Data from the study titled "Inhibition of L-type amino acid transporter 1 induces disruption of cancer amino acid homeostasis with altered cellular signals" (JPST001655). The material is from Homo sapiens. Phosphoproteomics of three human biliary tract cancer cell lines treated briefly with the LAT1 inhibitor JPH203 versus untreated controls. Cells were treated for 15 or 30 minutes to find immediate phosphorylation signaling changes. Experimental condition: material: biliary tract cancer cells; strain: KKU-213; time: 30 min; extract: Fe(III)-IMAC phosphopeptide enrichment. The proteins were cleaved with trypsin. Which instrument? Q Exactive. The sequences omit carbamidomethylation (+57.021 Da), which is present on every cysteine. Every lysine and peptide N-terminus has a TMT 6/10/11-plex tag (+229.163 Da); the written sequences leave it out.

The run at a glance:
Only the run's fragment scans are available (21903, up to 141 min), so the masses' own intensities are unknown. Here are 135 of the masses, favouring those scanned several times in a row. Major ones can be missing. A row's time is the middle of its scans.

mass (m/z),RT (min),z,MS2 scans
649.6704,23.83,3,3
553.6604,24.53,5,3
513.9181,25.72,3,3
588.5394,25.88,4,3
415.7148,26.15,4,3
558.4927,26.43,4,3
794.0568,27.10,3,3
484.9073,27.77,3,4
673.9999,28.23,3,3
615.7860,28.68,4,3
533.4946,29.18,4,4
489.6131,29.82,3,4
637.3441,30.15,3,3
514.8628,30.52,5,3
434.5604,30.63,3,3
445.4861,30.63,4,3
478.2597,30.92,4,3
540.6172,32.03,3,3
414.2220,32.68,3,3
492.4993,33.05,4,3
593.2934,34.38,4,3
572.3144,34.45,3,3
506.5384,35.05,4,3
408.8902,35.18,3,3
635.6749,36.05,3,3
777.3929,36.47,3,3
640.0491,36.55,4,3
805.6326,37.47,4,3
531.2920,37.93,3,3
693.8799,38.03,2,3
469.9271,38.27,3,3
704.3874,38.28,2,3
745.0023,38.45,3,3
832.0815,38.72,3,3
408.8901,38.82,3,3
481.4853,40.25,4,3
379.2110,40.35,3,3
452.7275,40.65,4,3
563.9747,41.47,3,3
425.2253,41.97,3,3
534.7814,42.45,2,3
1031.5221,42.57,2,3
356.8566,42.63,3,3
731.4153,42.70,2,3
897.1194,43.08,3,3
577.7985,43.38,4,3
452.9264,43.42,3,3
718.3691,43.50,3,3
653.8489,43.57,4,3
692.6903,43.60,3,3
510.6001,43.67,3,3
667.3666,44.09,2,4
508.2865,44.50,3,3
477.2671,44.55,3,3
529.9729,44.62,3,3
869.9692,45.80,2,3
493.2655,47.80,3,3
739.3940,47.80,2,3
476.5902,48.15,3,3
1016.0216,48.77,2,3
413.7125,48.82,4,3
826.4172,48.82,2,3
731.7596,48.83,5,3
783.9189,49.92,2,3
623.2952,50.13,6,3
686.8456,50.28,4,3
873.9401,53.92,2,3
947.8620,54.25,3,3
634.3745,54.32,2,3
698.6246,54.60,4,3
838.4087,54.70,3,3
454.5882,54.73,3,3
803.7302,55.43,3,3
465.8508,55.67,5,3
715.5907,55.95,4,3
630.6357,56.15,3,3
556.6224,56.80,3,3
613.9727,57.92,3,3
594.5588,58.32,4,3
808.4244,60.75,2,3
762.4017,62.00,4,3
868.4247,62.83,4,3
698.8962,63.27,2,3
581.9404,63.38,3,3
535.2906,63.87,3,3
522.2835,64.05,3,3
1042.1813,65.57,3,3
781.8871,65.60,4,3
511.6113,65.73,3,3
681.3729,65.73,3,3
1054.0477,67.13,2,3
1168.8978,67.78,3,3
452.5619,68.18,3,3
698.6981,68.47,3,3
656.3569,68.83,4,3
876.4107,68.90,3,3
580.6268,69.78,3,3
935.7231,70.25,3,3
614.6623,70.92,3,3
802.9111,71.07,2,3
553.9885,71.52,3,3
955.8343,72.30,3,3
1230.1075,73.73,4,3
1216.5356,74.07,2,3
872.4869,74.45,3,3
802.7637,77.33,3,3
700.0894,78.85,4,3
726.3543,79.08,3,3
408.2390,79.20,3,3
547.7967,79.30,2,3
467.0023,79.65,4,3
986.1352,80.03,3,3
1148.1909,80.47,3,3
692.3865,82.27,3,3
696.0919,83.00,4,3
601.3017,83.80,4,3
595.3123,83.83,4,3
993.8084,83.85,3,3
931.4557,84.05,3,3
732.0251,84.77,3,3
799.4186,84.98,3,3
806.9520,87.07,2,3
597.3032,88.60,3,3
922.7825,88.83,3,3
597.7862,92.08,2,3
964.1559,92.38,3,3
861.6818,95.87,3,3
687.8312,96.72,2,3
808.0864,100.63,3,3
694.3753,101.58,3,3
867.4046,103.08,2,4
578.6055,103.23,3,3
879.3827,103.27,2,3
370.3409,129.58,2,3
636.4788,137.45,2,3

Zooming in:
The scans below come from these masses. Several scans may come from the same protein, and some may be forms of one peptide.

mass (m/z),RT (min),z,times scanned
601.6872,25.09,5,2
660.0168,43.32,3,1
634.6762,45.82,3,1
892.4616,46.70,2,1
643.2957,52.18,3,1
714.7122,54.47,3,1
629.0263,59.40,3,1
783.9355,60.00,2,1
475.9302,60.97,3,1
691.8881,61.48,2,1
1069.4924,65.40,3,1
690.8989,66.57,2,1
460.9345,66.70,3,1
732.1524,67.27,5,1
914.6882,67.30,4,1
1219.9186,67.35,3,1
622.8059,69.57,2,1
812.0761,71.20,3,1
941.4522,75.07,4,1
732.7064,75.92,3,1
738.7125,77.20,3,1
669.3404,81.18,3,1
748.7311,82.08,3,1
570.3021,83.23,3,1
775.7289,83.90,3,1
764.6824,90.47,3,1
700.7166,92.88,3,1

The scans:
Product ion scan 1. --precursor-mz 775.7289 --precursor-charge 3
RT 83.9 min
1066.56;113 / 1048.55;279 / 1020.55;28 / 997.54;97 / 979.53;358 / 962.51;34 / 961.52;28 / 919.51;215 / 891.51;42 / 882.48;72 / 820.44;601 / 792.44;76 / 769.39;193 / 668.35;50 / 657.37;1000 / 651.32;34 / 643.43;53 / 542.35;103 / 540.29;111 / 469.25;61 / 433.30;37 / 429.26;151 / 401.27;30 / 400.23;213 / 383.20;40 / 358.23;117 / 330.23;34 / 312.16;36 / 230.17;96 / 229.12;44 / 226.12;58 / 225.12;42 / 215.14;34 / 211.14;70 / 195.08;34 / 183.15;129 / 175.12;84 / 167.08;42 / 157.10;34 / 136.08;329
Peak annotations:
y1 +R	175.12
y3 +PQ	400.23
b1 +Q	358.23
b2 +A	429.26
b3 +L	542.35
b4 +D	657.37
b5 +Y	820.44
b6 +V	919.51
b7 +E	1048.55
y3-NH3	383.20
y4-H3PO4	469.25
y5-H3PO4	540.29
y6-H3PO4	668.35
y7-H3PO4	769.39
y8-H3PO4	882.48
y9-H3PO4	979.53
y10-H3PO4	1066.56
a1	330.23
a2	401.27
a5	792.44
a6	891.51
a7	1020.55
int PL-CO	183.15
int PL	211.14
int LT	215.14
int PQ	226.12
int LD	229.12
immonium Y	136.08
whole tag	230.17
Proposed sequence: QALDYVELSPLTQAS(ph)PQR (confident, 99%)
Protein: TRIO and F-actin-binding protein (TRIOBP, Q9H2D6)

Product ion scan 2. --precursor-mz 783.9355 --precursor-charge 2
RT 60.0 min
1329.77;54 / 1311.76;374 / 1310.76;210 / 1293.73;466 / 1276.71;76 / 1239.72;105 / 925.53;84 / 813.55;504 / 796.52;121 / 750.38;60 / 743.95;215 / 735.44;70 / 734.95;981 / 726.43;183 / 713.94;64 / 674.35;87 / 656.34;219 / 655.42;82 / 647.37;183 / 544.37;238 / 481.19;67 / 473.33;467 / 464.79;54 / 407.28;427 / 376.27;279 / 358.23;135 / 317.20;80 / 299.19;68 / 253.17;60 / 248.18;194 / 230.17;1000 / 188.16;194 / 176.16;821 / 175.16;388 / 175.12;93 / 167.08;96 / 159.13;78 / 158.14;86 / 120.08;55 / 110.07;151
Peak annotations:
y1 +K	376.27
y2 +P	473.33
y3 +A	544.37
y5 +LR	813.55
y5^2	407.28
y6^2 +D	464.79
y5-NH3	796.52
b4-H3PO4	656.34
b6-H3PO4	925.53
p-H3PO4^2	734.95
whole tag	230.17
Proposed sequence: S(ph)LEDLRAPK (confident, 99%)
Protein: DENN domain-containing protein 1A (DENND1A, Q8TEH3)

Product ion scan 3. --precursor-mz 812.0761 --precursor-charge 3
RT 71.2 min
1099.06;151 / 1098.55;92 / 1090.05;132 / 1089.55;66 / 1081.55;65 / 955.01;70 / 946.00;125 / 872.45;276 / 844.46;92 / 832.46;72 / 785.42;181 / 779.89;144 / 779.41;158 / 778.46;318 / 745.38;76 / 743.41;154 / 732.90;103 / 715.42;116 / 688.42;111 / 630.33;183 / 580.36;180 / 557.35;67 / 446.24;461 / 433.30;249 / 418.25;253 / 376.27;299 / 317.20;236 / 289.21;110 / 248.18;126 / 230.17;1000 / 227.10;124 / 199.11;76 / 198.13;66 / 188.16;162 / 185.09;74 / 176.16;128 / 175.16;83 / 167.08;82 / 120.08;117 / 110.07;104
Peak annotations: nothing assigned
Proposed sequence: no peptide assigned

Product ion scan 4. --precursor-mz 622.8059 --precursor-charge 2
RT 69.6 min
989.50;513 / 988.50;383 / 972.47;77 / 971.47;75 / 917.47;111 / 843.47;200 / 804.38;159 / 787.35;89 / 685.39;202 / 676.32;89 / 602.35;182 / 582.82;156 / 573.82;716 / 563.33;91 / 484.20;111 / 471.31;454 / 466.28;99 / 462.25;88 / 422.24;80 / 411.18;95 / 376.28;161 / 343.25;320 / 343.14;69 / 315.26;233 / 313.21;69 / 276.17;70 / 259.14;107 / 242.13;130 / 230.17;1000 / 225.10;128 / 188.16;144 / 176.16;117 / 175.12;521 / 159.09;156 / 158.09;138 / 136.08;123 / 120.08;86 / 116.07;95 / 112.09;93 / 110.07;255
Peak annotations:
y1 +R	175.12
y2 +T	276.17
y3 +W	462.25
b1 +I	343.25
b2 +Q	471.31
b3 +M	602.35
y1-NH3	158.09
y2-NH3	259.14
y5-H3PO4	676.32
y6-H3PO4	804.38
b4-H3PO4	685.39
a1	315.26
p-H3PO4^2	573.82
immonium R-NH3	112.09
immonium W	159.09
whole tag	230.17
Proposed sequence: IQMT(ph)WTR (confident, 99%)
Protein: Solute carrier family 12 member 4 (SLC12A4, Q9UP95)

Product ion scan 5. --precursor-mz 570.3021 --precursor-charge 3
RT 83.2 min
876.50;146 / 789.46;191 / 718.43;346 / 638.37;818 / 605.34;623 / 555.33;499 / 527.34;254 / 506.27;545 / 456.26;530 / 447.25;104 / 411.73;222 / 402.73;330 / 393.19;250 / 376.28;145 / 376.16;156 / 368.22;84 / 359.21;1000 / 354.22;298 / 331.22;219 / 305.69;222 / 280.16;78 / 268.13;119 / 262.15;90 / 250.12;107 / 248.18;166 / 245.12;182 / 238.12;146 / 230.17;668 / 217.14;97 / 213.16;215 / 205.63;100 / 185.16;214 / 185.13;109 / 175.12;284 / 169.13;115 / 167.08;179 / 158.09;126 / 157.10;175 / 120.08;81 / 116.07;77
Peak annotations:
y1 +R	175.12
y2 +S	262.15
y3 +M	393.19
y4 +L	506.27
y5 +V	605.34
y6 +L	718.43
y7 +A	789.46
y8 +S	876.50
b1 +E	359.21
b2 +P	456.26
b3 +V	555.33
y1-NH3	158.09
y2-NH3	245.12
y3-NH3	376.16
b4-H3PO4	638.37
a1	331.22
a3	527.34
int AL	185.13
int LV-CO	185.16
int LV	213.16
whole tag	230.17
Proposed sequence: EPVT(ph)PSALVLMSR (confident, 99%)
Protein: Aurora kinase B (AURKB, Q96GD4)

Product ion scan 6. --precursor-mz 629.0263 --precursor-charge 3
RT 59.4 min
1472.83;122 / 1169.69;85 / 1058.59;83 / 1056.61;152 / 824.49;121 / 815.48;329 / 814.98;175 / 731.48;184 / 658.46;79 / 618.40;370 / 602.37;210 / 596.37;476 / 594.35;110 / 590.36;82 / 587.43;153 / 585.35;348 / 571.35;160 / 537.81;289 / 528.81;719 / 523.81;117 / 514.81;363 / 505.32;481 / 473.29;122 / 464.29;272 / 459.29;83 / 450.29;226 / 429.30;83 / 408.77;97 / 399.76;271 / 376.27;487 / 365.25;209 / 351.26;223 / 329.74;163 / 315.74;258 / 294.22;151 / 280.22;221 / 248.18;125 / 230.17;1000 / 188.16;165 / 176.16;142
Peak annotations:
y1 +K	376.27
y2 +E	505.32
y3 +L	618.40
y4 +L	731.48
b1 +K	587.43
b1^2	294.22
b2 +A	658.46
b2^2	329.74
b3^2 +A	365.25
y7-H3PO4	1058.59
b4-H3PO4^2	399.76
b5-H3PO4^2	464.29
b6-H3PO4	1056.61
b6-H3PO4^2	528.81
b7-H3PO4	1169.69
b7-H3PO4^2	585.35
p-H3PO4^3	596.37
whole tag	230.17
Proposed sequence: KAAS(ph)EELLEK (confident, 99%)
Protein: FYVE, RhoGEF and PH domain-containing protein 6 (FGD6, Q6ZV73)

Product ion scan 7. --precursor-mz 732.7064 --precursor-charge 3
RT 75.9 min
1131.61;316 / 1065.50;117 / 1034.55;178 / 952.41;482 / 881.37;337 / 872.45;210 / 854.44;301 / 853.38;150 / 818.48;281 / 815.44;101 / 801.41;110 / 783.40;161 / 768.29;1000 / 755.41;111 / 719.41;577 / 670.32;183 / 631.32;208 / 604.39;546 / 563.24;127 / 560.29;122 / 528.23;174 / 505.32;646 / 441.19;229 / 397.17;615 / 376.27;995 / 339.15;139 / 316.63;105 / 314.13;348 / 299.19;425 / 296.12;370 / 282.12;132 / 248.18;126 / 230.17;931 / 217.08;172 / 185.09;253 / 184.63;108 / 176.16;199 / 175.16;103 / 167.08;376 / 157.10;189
Peak annotations:
y1 +K	376.27
y2 +E	505.32
y3 +V	604.39
y4 +D	719.41
y5 +V	818.48
y7 +SE	1034.55
y8 +P	1131.61
b1 +S(ph)	397.17
b4 +PCN	768.29
b5 +L	881.37
b6 +A	952.41
b7 +I	1065.50
b4-H3PO4	670.32
b5-H3PO4	783.40
b6-H3PO4	854.44
a5	853.38
int PS-CO	157.10
int PS-H2O	167.08
int PS	185.09
int SE	217.08
int PSE-H2O	296.12
int PSE	314.13
int PSEVD	528.23
whole tag	230.17
Proposed sequence: S(ph)PCNLAIPSEVDVEK (confident, 99%)
Protein: Transcription factor SPT20 homolog (SUPT20H, Q8NEM7)

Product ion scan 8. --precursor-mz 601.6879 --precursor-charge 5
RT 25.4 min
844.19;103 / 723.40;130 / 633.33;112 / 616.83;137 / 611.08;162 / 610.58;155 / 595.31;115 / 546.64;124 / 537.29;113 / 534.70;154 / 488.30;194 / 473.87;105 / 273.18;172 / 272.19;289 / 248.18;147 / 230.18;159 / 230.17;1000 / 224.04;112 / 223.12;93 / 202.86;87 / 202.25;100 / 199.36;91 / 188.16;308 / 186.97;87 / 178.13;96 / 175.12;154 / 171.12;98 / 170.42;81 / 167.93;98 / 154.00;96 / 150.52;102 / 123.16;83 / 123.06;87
Peak annotations: nothing assigned
Proposed sequence: no confident match

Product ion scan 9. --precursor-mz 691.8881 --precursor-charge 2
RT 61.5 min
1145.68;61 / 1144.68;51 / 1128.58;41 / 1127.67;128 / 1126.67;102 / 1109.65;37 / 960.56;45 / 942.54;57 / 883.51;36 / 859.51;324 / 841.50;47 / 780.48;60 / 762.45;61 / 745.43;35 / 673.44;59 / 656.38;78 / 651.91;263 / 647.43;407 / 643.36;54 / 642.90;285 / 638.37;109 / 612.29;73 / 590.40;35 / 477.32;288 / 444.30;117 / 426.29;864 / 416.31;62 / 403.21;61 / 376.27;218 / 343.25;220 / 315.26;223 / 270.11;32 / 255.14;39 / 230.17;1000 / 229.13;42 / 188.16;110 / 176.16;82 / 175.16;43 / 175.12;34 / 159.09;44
Peak annotations:
y1 +K	376.27
y2 +T	477.32
y3 +I	590.40
y4 +G	647.43
y5 +D	762.45
y6 +P	859.51
b1 +I	343.25
y5-NH3	745.43
y6-H2O	841.50
y7-H3PO4	942.54
b2-H3PO4	426.29
b4-H3PO4	638.37
a1	315.26
p-H3PO4^2	642.90
int PDG	270.11
whole tag	230.17
Proposed sequence: IT(ph)PDGITK (confident, 99%)
Protein: Ubiquitin carboxyl-terminal hydrolase 10 (USP10, Q14694)

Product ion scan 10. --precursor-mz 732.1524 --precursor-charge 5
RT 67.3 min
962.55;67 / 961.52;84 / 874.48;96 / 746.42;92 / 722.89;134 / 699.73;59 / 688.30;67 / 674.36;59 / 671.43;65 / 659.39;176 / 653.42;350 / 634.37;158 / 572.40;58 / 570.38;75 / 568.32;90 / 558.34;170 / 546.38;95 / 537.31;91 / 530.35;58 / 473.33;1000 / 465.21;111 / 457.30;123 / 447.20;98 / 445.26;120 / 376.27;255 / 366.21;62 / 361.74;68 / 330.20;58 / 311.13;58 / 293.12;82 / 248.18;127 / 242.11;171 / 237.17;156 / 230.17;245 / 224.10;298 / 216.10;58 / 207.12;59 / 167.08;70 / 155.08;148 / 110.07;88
Peak annotations:
y1 +K	376.27
y2 +P	473.33
y2^2	237.17
y3 +V	572.40
b2 +TN	445.26
b3 +L	558.34
b4 +T	659.39
b5 +S	746.42
b6 +Q	874.48
b7 +S	961.52
a3	530.35
int PG	155.08
int SQ	216.10
int PGS-H2O	224.10
int PGS	242.11
whole tag	230.17
Proposed sequence: TNLTSQSSTTNLPGSPGSPGS(ph)PGSPGS(ph)PGSVPK selected as M+1 (doubtful, 5%) / TNLTSQSSTTNLPGS(ph)PGSPGSPGSPGS(ph)PGSVPK selected as M+1 (doubtful, 5%) / TNLTSQSSTTNLPGSPGS(ph)PGSPGSPGS(ph)PGSVPK selected as M+1 (doubtful, 5%) / TNLTSQSSTTNLPGSPGSPGSPGS(ph)PGS(ph)PGSVPK selected as M+1 (doubtful, 5%) / something else (leaning, 80%)
The peaks do not settle the modification site.
Protein: Serine/threonine-protein phosphatase 4 regulatory subunit 3A (PPP4R3A, Q6IN85), if the peptide is right

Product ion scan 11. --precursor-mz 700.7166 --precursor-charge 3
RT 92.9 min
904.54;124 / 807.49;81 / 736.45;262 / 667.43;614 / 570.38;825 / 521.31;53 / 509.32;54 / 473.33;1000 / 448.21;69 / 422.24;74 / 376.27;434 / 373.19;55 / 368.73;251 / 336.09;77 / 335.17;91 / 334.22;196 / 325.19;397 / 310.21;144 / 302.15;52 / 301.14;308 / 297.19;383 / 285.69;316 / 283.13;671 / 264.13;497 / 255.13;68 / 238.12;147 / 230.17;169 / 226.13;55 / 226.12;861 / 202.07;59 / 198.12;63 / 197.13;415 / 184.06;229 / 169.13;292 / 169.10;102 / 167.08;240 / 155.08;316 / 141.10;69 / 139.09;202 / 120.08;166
Peak annotations:
y1 +K	376.27
y2 +P	473.33
y3 +P	570.38
y3^2	285.69
y4 +P	667.43
y4^2	334.22
whole tag	230.17
Proposed sequence: QNIS(ph)LWPREPPPK (tentative, 40%) / something else (tentative, 60%)
Protein: C-type lectin domain family 4 member K (CD207, Q9UJ71), if the peptide is right

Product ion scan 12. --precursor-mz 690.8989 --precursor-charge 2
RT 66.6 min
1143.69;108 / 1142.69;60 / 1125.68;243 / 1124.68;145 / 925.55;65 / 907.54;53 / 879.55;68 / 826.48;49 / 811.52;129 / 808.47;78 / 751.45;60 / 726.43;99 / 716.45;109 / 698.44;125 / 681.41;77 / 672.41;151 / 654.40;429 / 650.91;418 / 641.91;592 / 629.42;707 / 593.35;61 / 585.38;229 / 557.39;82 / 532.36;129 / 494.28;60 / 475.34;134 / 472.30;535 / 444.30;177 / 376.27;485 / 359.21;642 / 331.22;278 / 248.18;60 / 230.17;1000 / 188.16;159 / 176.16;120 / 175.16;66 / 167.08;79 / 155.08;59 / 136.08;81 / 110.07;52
Peak annotations:
y1 +K	376.27
y2 +V	475.34
y3 +G	532.36
y4 +P	629.42
b1 +E	359.21
b2 +L	472.30
b3 +L	585.38
y5-H3PO4	698.44
y6-H3PO4	811.52
b4-H3PO4	654.40
b5-H3PO4	751.45
b6-H3PO4	808.47
b7-H3PO4	907.54
a1	331.22
a2	444.30
a3	557.39
p-H3PO4^2	641.91
int PG	155.08
whole tag	230.17
Proposed sequence: ELLS(ph)PGVK (confident, 99%)
Protein: Ubiquitin carboxyl-terminal hydrolase 10 (USP10, Q14694)

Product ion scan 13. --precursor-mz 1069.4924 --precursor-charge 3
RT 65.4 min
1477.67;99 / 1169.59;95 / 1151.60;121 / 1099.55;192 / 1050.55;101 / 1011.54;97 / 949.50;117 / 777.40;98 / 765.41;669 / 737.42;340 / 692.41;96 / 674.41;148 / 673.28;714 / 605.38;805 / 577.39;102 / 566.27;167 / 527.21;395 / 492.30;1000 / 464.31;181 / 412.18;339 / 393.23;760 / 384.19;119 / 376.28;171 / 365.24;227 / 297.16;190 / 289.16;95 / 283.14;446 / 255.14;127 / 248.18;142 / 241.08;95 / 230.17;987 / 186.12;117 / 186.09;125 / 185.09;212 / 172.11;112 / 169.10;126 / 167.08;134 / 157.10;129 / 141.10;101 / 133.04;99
Peak annotations:
y7	673.28
b1 +Y	393.23
b2 +V	492.30
b3 +L	605.38
b4 +C	765.41
b6 +PS	949.50
b7 +T	1050.55
b8 +T	1151.60
y16-H3PO4	1477.67
a1	365.24
a2	464.31
a3	577.39
a4	737.42
int PA-CO	141.10
int PS-CO	157.10
int PS-H2O	167.08
int PA	169.10
int PS	185.09
int GQ	186.09
int PGQ	283.14
int PAQ	297.16
int SPAQ	384.19
int QPAD	412.18
int PGQED	527.21
immonium C(cam)	133.04
whole tag	230.17
Proposed sequence: YVLCPSTTPSPAQPADRGS(ph)PAAPGQEDGA (leaning, 70%) / YVLCPSTTPS(ph)PAQPADRGSPAAPGQEDGA (doubtful, 20%)
The peaks do not settle the modification site.
Protein: Tyrosine-protein kinase receptor UFO (AXL, P30530)

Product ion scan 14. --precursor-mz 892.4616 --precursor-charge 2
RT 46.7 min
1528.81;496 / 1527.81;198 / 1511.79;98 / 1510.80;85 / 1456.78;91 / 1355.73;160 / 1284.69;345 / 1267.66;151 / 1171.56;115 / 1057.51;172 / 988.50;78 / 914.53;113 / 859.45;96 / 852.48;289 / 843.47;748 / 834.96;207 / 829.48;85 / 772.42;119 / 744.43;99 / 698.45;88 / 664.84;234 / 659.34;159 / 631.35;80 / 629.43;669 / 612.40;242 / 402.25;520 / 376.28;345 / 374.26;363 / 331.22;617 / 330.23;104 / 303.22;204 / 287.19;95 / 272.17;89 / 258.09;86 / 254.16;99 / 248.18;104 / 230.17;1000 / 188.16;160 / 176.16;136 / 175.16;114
Peak annotations:
y1 +K	376.28
y3 +PR	629.43
b1 +T	331.22
b2 +A	402.25
b4 +PC	659.34
b5 +I	772.42
b6 +S	859.45
b7 +E	988.50
y3-NH3	612.40
y4-H3PO4	698.45
y6-H3PO4	914.53
y9-H3PO4	1284.69
y10-H3PO4	1355.73
b8-H3PO4	1057.51
a1	303.22
a2	374.26
a4	631.35
a5	744.43
p-H3PO4^2	843.47
int PR	254.16
int PC	258.09
whole tag	230.17
Proposed sequence: TAPCISES(ph)PRK (confident, 99%)
Protein: GAS2-like protein 3 (GAS2L3, Q86XJ1)

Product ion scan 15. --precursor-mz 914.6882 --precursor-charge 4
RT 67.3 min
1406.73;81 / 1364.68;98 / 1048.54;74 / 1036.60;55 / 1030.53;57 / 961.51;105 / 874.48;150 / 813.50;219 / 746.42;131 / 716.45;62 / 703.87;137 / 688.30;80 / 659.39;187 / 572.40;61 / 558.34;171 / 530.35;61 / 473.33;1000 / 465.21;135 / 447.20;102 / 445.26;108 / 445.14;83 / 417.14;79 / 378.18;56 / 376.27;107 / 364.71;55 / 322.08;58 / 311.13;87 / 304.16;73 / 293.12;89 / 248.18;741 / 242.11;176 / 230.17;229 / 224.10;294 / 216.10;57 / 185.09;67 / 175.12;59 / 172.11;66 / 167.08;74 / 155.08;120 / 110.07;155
Peak annotations:
y1 +K	376.27
y2 +P	473.33
y3 +V	572.40
y5 +GS	716.45
y6 +P	813.50
b2 +TN	445.26
b3 +L	558.34
b4 +T	659.39
b5 +S	746.42
b6 +Q	874.48
b7 +S	961.51
b8 +S	1048.54
b11 +TTN	1364.68
y9-H3PO4	1036.60
b8-H2O	1030.53
a3	530.35
int PG	155.08
int SP-H2O	167.08
int SP	185.09
int SQ	216.10
int PGS-H2O	224.10
int PGS	242.11
int PGS(ph)	322.08
whole tag	230.17
Proposed sequence: TNLTSQSSTTNLPGSPGSPGS(ph)PGSPGS(ph)PGSVPK (doubtful, 20%) / TNLTSQSSTTNLPGSPGSPGSPGS(ph)PGS(ph)PGSVPK (doubtful, 20%) / TNLTSQSSTTNLPGS(ph)PGSPGSPGSPGS(ph)PGSVPK (doubtful, 20%) / TNLTSQSSTTNLPGSPGS(ph)PGSPGSPGS(ph)PGSVPK (doubtful, 20%) / something else (doubtful, 20%)
The peaks do not settle the modification site.
Protein: Serine/threonine-protein phosphatase 4 regulatory subunit 3A (PPP4R3A, Q6IN85), if the peptide is right

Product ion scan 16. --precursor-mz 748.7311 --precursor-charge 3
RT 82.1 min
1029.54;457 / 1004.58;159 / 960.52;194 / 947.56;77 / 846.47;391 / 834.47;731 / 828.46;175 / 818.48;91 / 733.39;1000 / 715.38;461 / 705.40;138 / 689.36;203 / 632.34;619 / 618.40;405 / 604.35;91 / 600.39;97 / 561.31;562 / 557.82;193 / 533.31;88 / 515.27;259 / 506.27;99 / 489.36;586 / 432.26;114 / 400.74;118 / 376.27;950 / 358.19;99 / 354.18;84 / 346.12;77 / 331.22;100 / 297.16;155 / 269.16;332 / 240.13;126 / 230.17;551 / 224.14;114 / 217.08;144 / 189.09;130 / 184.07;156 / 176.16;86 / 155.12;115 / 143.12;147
Peak annotations:
y1 +K	376.27
y2 +L	489.36
y3 +E	618.40
y5 +SE	834.47
y6 +I	947.56
y7 +G	1004.58
b1 +T	331.22
b2 +T	432.26
b3 +E	561.31
b4 +A	632.34
b5 +T	733.39
b6 +L	846.47
b7 +N	960.52
y3-H2O	600.39
b5-H2O	715.38
b6-H2O	828.46
b8-H3PO4	1029.54
a3	533.31
a4	604.35
a5	705.40
a6	818.48
int SE-CO	189.09
int SE	217.08
int SEE	346.12
whole tag	230.17
Proposed sequence: TTEATLNS(ph)LGISEELK (confident, 99%)
Protein: Tyrosine-protein kinase receptor UFO (AXL, P30530)

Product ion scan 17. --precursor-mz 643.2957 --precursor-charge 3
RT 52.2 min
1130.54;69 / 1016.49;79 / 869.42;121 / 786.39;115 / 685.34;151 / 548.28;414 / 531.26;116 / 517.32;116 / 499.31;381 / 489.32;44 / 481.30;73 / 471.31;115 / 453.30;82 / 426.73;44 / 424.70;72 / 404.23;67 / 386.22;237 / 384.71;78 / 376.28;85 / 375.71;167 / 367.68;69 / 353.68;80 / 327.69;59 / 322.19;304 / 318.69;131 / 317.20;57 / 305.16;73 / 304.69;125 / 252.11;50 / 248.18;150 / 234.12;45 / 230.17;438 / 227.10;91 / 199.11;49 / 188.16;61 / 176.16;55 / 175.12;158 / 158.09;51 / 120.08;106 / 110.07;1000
Peak annotations:
y1 +R	175.12
y2 +F	322.19
y4 +PE	548.28
y5 +H	685.34
y6 +T	786.39
b1 +S	317.20
b4^2 +S(ph)IH	367.68
b5^2 +N	424.70
y1-NH3	158.09
y2-NH3	305.16
y4-NH3	531.26
y7-CH4SO	869.42
y8-CH4SO	1016.49
y9-CH4SO	1130.54
b2-H3PO4	386.22
b3-H3PO4	499.31
b4-H3PO4^2	318.69
b5-H3PO4^2	375.71
int PE-CO	199.11
int PE	227.10
int HN	252.11
immonium H	110.07
immonium F	120.08
whole tag	230.17
Proposed sequence: SS(ph)IHNFM(ox)THPEFR (fairly confident, 95%)
Protein: Plasma membrane calcium-transporting ATPase 1 (ATP2B1, P20020)

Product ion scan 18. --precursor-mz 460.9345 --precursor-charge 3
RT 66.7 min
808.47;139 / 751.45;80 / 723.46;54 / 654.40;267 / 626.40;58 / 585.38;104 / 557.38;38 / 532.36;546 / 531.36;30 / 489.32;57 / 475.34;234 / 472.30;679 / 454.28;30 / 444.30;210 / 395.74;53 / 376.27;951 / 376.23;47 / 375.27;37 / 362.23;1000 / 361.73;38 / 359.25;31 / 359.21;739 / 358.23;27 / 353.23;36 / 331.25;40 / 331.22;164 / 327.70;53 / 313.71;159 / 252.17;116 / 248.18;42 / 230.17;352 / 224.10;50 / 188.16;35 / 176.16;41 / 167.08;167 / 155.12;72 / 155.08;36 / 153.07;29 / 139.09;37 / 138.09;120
The same neutral mass as scan 12, in a different charge state and at about the same time. The peaks in common include that scan's b1, b2, b3, y1, y2 and y3.
Peak annotations:
y1 +K	376.27
y2 +V	475.34
y3 +G	532.36
b1 +E	359.21
b2 +L	472.30
b3 +L	585.38
y1-NH3	359.25
b2-H2O	454.28
b4-H3PO4	654.40
b5-H3PO4	751.45
b6-H3PO4	808.47
a1	331.22
a2	444.30
a3	557.38
int PG	155.08
whole tag	230.17
Proposed sequence: ELLS(ph)PGVK (confident, 99%)
Protein: Ubiquitin carboxyl-terminal hydrolase 10 (USP10, Q14694)

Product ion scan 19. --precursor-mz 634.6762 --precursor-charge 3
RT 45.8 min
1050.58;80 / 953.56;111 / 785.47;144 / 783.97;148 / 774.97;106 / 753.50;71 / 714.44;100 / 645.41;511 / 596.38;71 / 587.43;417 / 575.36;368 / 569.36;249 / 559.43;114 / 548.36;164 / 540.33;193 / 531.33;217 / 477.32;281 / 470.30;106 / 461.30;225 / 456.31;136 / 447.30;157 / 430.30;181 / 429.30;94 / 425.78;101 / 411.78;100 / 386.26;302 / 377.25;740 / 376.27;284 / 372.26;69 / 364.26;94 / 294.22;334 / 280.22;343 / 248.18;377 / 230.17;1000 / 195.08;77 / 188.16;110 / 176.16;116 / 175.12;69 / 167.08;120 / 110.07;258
Peak annotations:
y1 +K	376.27
y2 +T	477.32
y3 +A	548.36
y4 +P	645.41
b1 +K	587.43
b1^2	294.22
y3-NH3	531.33
y5-H3PO4	714.44
y6-H3PO4	785.47
y8-H3PO4	953.56
b3-H3PO4	753.50
b3-H3PO4^2	377.25
b4-H3PO4^2	425.78
b5-H3PO4^2	461.30
a1	559.43
whole tag	230.17
Proposed sequence: KPS(ph)PAAS(ph)PATK (confident, 99%)
Protein: MICAL-like protein 1 (MICALL1, Q8N3F8)

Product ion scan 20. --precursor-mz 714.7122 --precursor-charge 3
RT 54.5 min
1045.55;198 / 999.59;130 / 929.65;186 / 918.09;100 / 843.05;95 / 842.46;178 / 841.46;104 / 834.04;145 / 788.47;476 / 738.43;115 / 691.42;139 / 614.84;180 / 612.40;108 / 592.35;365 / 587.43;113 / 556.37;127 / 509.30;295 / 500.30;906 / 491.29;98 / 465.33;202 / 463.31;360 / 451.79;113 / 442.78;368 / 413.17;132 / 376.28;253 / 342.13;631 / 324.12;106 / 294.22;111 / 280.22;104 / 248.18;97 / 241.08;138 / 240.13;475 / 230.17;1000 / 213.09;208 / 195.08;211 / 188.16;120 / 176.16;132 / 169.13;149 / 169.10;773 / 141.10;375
Peak annotations:
y1 +K	376.28
y2 +S	463.31
y3 +E	592.35
y4 +V	691.42
y5 +P	788.47
y7 +PC	1045.55
b1 +K	587.43
b1^2	294.22
b4-H3PO4^2	442.78
b5-H3PO4	999.59
b5-H3PO4^2	500.30
whole tag	230.17
Proposed sequence: KLS(ph)DDPCPVESK (fairly confident, 95%)
Protein: Mediator of RNA polymerase II transcription subunit 14 (MED14, O60244)

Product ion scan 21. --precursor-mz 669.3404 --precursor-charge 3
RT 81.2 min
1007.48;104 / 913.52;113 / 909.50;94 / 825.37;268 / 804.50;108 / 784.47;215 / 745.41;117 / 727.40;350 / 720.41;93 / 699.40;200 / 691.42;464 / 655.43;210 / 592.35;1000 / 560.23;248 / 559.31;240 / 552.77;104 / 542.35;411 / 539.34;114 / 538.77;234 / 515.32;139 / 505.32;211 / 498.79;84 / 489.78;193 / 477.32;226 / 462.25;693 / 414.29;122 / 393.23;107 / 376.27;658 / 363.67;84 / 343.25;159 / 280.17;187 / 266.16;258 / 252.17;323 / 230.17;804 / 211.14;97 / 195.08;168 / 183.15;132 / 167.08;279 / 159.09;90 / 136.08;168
Peak annotations:
y1 +K	376.27
y2 +E	505.32
y3 +S	592.35
y4 +V	691.42
y5 +L	804.50
b1 +Y	393.23
b2 +S(ph)	560.23
b5 +PPA	825.37
b2-H3PO4	462.25
b3-H3PO4	559.31
b5-H3PO4	727.40
b7-H3PO4	1007.48
int PL-CO	183.15
int PL	211.14
immonium Y	136.08
whole tag	230.17
Proposed sequence: YS(ph)PPAIS(ph)PLVSEK (confident, 99%)
Protein: Ubiquitin carboxyl-terminal hydrolase 10 (USP10, Q14694)

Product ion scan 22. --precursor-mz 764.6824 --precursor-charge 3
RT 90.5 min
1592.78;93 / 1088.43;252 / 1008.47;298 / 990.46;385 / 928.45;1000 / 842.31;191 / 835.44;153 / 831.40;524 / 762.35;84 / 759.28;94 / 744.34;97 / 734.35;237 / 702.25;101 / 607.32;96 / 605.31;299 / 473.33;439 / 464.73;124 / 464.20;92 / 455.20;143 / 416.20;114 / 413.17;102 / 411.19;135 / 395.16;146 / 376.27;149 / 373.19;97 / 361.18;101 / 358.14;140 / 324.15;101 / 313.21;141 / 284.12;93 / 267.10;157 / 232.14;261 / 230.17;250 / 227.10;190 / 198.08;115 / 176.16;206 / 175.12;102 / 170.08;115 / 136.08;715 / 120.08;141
Peak annotations:
y1 +R	175.12
y2 +G	232.14
y3 +E	361.18
y5 +MI	605.31
y6 +E	734.35
y7 +P	831.40
y7^2	416.20
y8 +P	928.45
y8^2	464.73
b1 +T(ph)	411.19
b3 +MC	702.25
b4 +G	759.28
b7 +TLD	1088.43
b5-H3PO4	762.35
b5-H2O	842.31
b7-H3PO4	990.46
int PE	227.10
int PPE	324.15
int PEM	358.14
int PPEM	455.20
immonium Y	136.08
whole tag	230.17
Proposed sequence: T(ph)MCGTLDYLPPEMIEGR (confident, 99%)
Protein: Aurora kinase B (AURKB, Q96GD4) (or a close relative)

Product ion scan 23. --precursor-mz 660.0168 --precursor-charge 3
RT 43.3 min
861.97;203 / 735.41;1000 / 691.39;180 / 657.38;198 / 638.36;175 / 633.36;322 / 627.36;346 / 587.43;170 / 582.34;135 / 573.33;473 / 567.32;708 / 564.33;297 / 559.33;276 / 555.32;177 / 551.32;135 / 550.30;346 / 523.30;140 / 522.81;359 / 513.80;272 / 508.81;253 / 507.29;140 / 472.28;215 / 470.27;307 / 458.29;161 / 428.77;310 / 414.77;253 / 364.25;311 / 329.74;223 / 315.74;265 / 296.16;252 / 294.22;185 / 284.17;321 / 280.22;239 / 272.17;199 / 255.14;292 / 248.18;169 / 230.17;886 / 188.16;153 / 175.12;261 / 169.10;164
Peak annotations:
y1 +R	175.12
y2 +P	272.17
y4 +PT	470.27
y5 +P	567.32
y5^2	284.17
y6 +A	638.36
y7 +P	735.41
b1 +K	587.43
b1^2	294.22
b2^2 +A	329.74
y2-NH3	255.14
y5-NH3	550.30
b3-H3PO4^2	364.25
b4-H3PO4^2	428.77
b5-H3PO4^2	472.28
b6-H3PO4^2	522.81
b7-H3PO4^2	573.33
b9-H3PO4^2	657.38
p-H3PO4^3	627.36
int PA	169.10
int PPT	296.16
whole tag	230.17
Proposed sequence: KAS(ph)ESTTPAPPTPR (fairly confident, 95%)
Protein: MICAL-like protein 1 (MICALL1, Q8N3F8)

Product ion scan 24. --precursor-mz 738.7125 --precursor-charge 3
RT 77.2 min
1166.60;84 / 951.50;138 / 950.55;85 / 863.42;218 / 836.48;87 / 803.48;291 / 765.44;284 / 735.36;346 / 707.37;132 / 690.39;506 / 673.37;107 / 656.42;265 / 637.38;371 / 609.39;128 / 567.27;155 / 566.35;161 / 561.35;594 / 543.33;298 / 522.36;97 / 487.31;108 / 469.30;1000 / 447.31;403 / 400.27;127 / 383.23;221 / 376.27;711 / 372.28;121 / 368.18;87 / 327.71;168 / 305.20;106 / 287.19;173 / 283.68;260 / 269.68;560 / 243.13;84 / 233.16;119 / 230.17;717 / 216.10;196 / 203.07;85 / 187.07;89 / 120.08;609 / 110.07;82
Peak annotations:
y1 +K	376.27
y2 +A	447.31
y3 +N	561.35
y4 +E	690.39
y5 +L	803.48
y6 +F	950.55
b1 +G	287.19
b2 +L	400.27
b3 +S(ph)	567.27
b5 +PA	735.36
b6 +Q	863.42
y4-NH3	673.37
b3-H3PO4	469.30
b4-H3PO4	566.35
b5-H3PO4	637.38
b6-H3PO4	765.44
b7-H3PO4	836.48
b8-H3PO4	951.50
b10-H3PO4	1166.60
a2	372.28
a5	707.37
int AD	187.07
int DS	203.07
int SQ	216.10
int LE	243.13
immonium F	120.08
whole tag	230.17
Proposed sequence: GLS(ph)PAQADSQFLENAK (confident, 99%)
Protein: Band 4.1-like protein 2 (EPB41L2, O43491)

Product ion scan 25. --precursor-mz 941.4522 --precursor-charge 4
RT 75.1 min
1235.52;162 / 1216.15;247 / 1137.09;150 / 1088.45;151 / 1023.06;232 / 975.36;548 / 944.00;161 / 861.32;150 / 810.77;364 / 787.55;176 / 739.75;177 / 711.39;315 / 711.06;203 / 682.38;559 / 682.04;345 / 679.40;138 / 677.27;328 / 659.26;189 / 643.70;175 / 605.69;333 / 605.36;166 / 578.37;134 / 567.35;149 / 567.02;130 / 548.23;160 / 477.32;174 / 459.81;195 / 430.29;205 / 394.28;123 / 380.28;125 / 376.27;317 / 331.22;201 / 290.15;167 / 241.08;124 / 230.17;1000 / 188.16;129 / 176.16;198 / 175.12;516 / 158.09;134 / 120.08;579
Peak annotations:
y1 +R	175.12
y2 +D	290.15
y4 +EE	548.23
y5 +E	677.27
y16^2	975.36
b1 +T	331.22
b2 +V	430.29
b3 +K	787.55
b3^2	394.28
b9^3	567.02
b10^3 +D	605.36
b11^3 +D	643.70
b12^3 +D	682.04
b13^3 +S	711.06
b16^3 +IAD	810.77
y1-NH3	158.09
y5-H2O	659.26
y7-H3PO4	861.32
y9-H3PO4	1088.45
y10-H3PO4	1235.52
immonium F	120.08
whole tag	230.17
b9^3 isotope	567.35
b10^3 isotope	605.69
b12^3 isotope	682.38
b13^3 isotope	711.39
Proposed sequence: TVKPVENKDDDDSIADFLNS(ph)DEEEDR (confident, 99%)
Protein: Zinc finger HIT domain-containing protein 3 (ZNHIT3, Q15649)

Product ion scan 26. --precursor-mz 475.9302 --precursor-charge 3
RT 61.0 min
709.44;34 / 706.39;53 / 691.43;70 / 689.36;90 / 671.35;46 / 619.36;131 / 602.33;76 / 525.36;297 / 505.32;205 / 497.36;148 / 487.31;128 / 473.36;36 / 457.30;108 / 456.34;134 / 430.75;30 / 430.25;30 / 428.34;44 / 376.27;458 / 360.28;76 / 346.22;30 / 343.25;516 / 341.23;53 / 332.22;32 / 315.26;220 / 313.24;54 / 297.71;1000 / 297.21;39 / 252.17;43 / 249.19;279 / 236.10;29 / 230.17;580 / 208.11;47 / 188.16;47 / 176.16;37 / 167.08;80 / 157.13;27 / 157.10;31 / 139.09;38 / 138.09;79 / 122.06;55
Peak annotations:
y1 +K	376.27
y2 +E	505.32
y3 +N	619.36
y4 +S	706.39
b1 +L	343.25
b2 +L	456.34
y2-H2O	487.31
y3-NH3	602.33
y4-NH3	689.36
b3-H3PO4	525.36
b5-H3PO4	709.44
a1	315.26
a2	428.34
whole tag	230.17
Proposed sequence: LLS(ph)PSNEK (confident, 99%)
Protein: Ubiquitin carboxyl-terminal hydrolase 10 (USP10, Q14694)

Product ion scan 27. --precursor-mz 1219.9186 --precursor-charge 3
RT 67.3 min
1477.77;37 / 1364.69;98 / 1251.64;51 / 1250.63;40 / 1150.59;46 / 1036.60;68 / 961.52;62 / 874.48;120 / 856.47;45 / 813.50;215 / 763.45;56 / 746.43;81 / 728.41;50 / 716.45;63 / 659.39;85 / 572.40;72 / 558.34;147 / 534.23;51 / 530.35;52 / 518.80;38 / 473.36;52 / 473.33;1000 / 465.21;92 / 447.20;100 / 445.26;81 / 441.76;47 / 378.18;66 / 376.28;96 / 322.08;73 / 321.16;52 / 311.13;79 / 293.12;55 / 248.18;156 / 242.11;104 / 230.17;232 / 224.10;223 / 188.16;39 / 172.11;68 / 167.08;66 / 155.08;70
Peak annotations:
y1 +K	376.28
y2 +P	473.33
y3 +V	572.40
y5 +GS	716.45
y6 +P	813.50
b2 +TN	445.26
b3 +L	558.34
b4 +T	659.39
b5 +S	746.43
b6 +Q	874.48
b7 +S	961.52
b10 +STT	1250.63
b11 +N	1364.69
b12 +L	1477.77
y7-H3PO4^2	441.76
y9-H3PO4	1036.60
y9-H3PO4^2	518.80
b5-H2O	728.41
b6-H2O	856.47
a3	530.35
int PG	155.08
int PGS-H2O	224.10
int PGS	242.11
int PGS(ph)	322.08
whole tag	230.17
b10 isotope	1251.64
Proposed sequence: TNLTSQSSTTNLPGS(ph)PGSPGSPGSPGS(ph)PGSVPK selected as M+2 (doubtful, 25%) / TNLTSQSSTTNLPGSPGSPGSPGS(ph)PGS(ph)PGSVPK selected as M+2 (doubtful, 20%) / TNLTSQSSTTNLPGSPGS(ph)PGSPGSPGS(ph)PGSVPK selected as M+2 (doubtful, 20%) / TNLTSQSSTTNLPGSPGSPGS(ph)PGSPGS(ph)PGSVPK selected as M+2 (doubtful, 20%)
The peaks do not settle the modification site.
Protein: Serine/threonine-protein phosphatase 4 regulatory subunit 3A (PPP4R3A, Q6IN85)

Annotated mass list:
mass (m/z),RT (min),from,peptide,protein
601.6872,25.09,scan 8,unknown,-
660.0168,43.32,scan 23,KAS(ph)ESTTPAPPTPR,MICALL1
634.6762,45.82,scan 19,KPS(ph)PAAS(ph)PATK,MICALL1
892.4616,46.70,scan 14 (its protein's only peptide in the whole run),TAPCISES(ph)PRK,GAS2L3 (rests on one peptide)
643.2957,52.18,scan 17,SS(ph)IHNFM(ox)THPEFR,ATP2B1
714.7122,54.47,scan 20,KLS(ph)DDPCPVESK,MED14
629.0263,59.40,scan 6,KAAS(ph)EELLEK,FGD6
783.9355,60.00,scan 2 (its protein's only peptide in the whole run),S(ph)LEDLRAPK,DENND1A (rests on one peptide)
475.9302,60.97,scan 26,LLS(ph)PSNEK,USP10
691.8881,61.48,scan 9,IT(ph)PDGITK,USP10
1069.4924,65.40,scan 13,YVLCPSTTPSPAQPADRGS(ph)PAAPGQEDGA (site uncertain),AXL
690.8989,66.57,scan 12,ELLS(ph)PGVK,USP10
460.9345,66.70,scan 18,ELLS(ph)PGVK,USP10
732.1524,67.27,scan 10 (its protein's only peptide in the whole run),TNLTSQSSTTNLPGSPGSPGS(ph)PGSPGS(ph)PGSVPK selected as M+1 (only a guess),"PPP4R3A, if the peptide is right (rests on one peptide)"
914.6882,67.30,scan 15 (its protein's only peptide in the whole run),TNLTSQSSTTNLPGSPGSPGS(ph)PGSPGS(ph)PGSVPK (only a guess),"PPP4R3A, if the peptide is right (rests on one peptide)"
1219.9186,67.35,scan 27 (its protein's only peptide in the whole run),TNLTSQSSTTNLPGS(ph)PGSPGSPGSPGS(ph)PGSVPK selected as M+2 (site uncertain),PPP4R3A (rests on one peptide)
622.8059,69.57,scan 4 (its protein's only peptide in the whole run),IQMT(ph)WTR,SLC12A4 (rests on one peptide)
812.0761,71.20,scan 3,unknown,-
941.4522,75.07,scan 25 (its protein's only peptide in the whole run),TVKPVENKDDDDSIADFLNS(ph)DEEEDR,ZNHIT3 (rests on one peptide)
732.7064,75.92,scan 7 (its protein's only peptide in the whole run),S(ph)PCNLAIPSEVDVEK,SUPT20H (rests on one peptide)
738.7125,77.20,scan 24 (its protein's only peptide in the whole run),GLS(ph)PAQADSQFLENAK,EPB41L2 (rests on one peptide)
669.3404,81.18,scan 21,YS(ph)PPAIS(ph)PLVSEK,USP10
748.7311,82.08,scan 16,TTEATLNS(ph)LGISEELK,AXL
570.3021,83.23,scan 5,EPVT(ph)PSALVLMSR,AURKB
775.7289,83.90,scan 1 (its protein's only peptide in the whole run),QALDYVELSPLTQAS(ph)PQR,TRIOBP (rests on one peptide)
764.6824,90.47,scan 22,T(ph)MCGTLDYLPPEMIEGR,AURKB (or a close relative)
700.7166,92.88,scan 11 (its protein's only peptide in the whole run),QNIS(ph)LWPREPPPK (only a guess),"CD207, if the peptide is right (rests on one peptide)"

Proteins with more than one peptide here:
- Scans 5 and 22: 2 peptides of Aurora kinase B (AURKB, Q96GD4). These scans cover residues 32-44 and 232-248 of its 344 residues. 1 of the peptides could also come from a close relative.
- Scans 9, 12, 18, 21 and 26: 4 peptides of Ubiquitin carboxyl-terminal hydrolase 10 (USP10, Q14694). These scans cover residues 99-106, 364-376, 545-552 and 715-722 of its 798 residues.
- Scans 13 and 16: 2 peptides of Tyrosine-protein kinase receptor UFO (AXL, P30530). These scans cover residues 508-523 and 866-894 of its 894 residues.
- Scans 19 and 23: 2 peptides of MICAL-like protein 1 (MICALL1, Q8N3F8). These scans cover residues 307-320 and 638-648 of its 863 residues.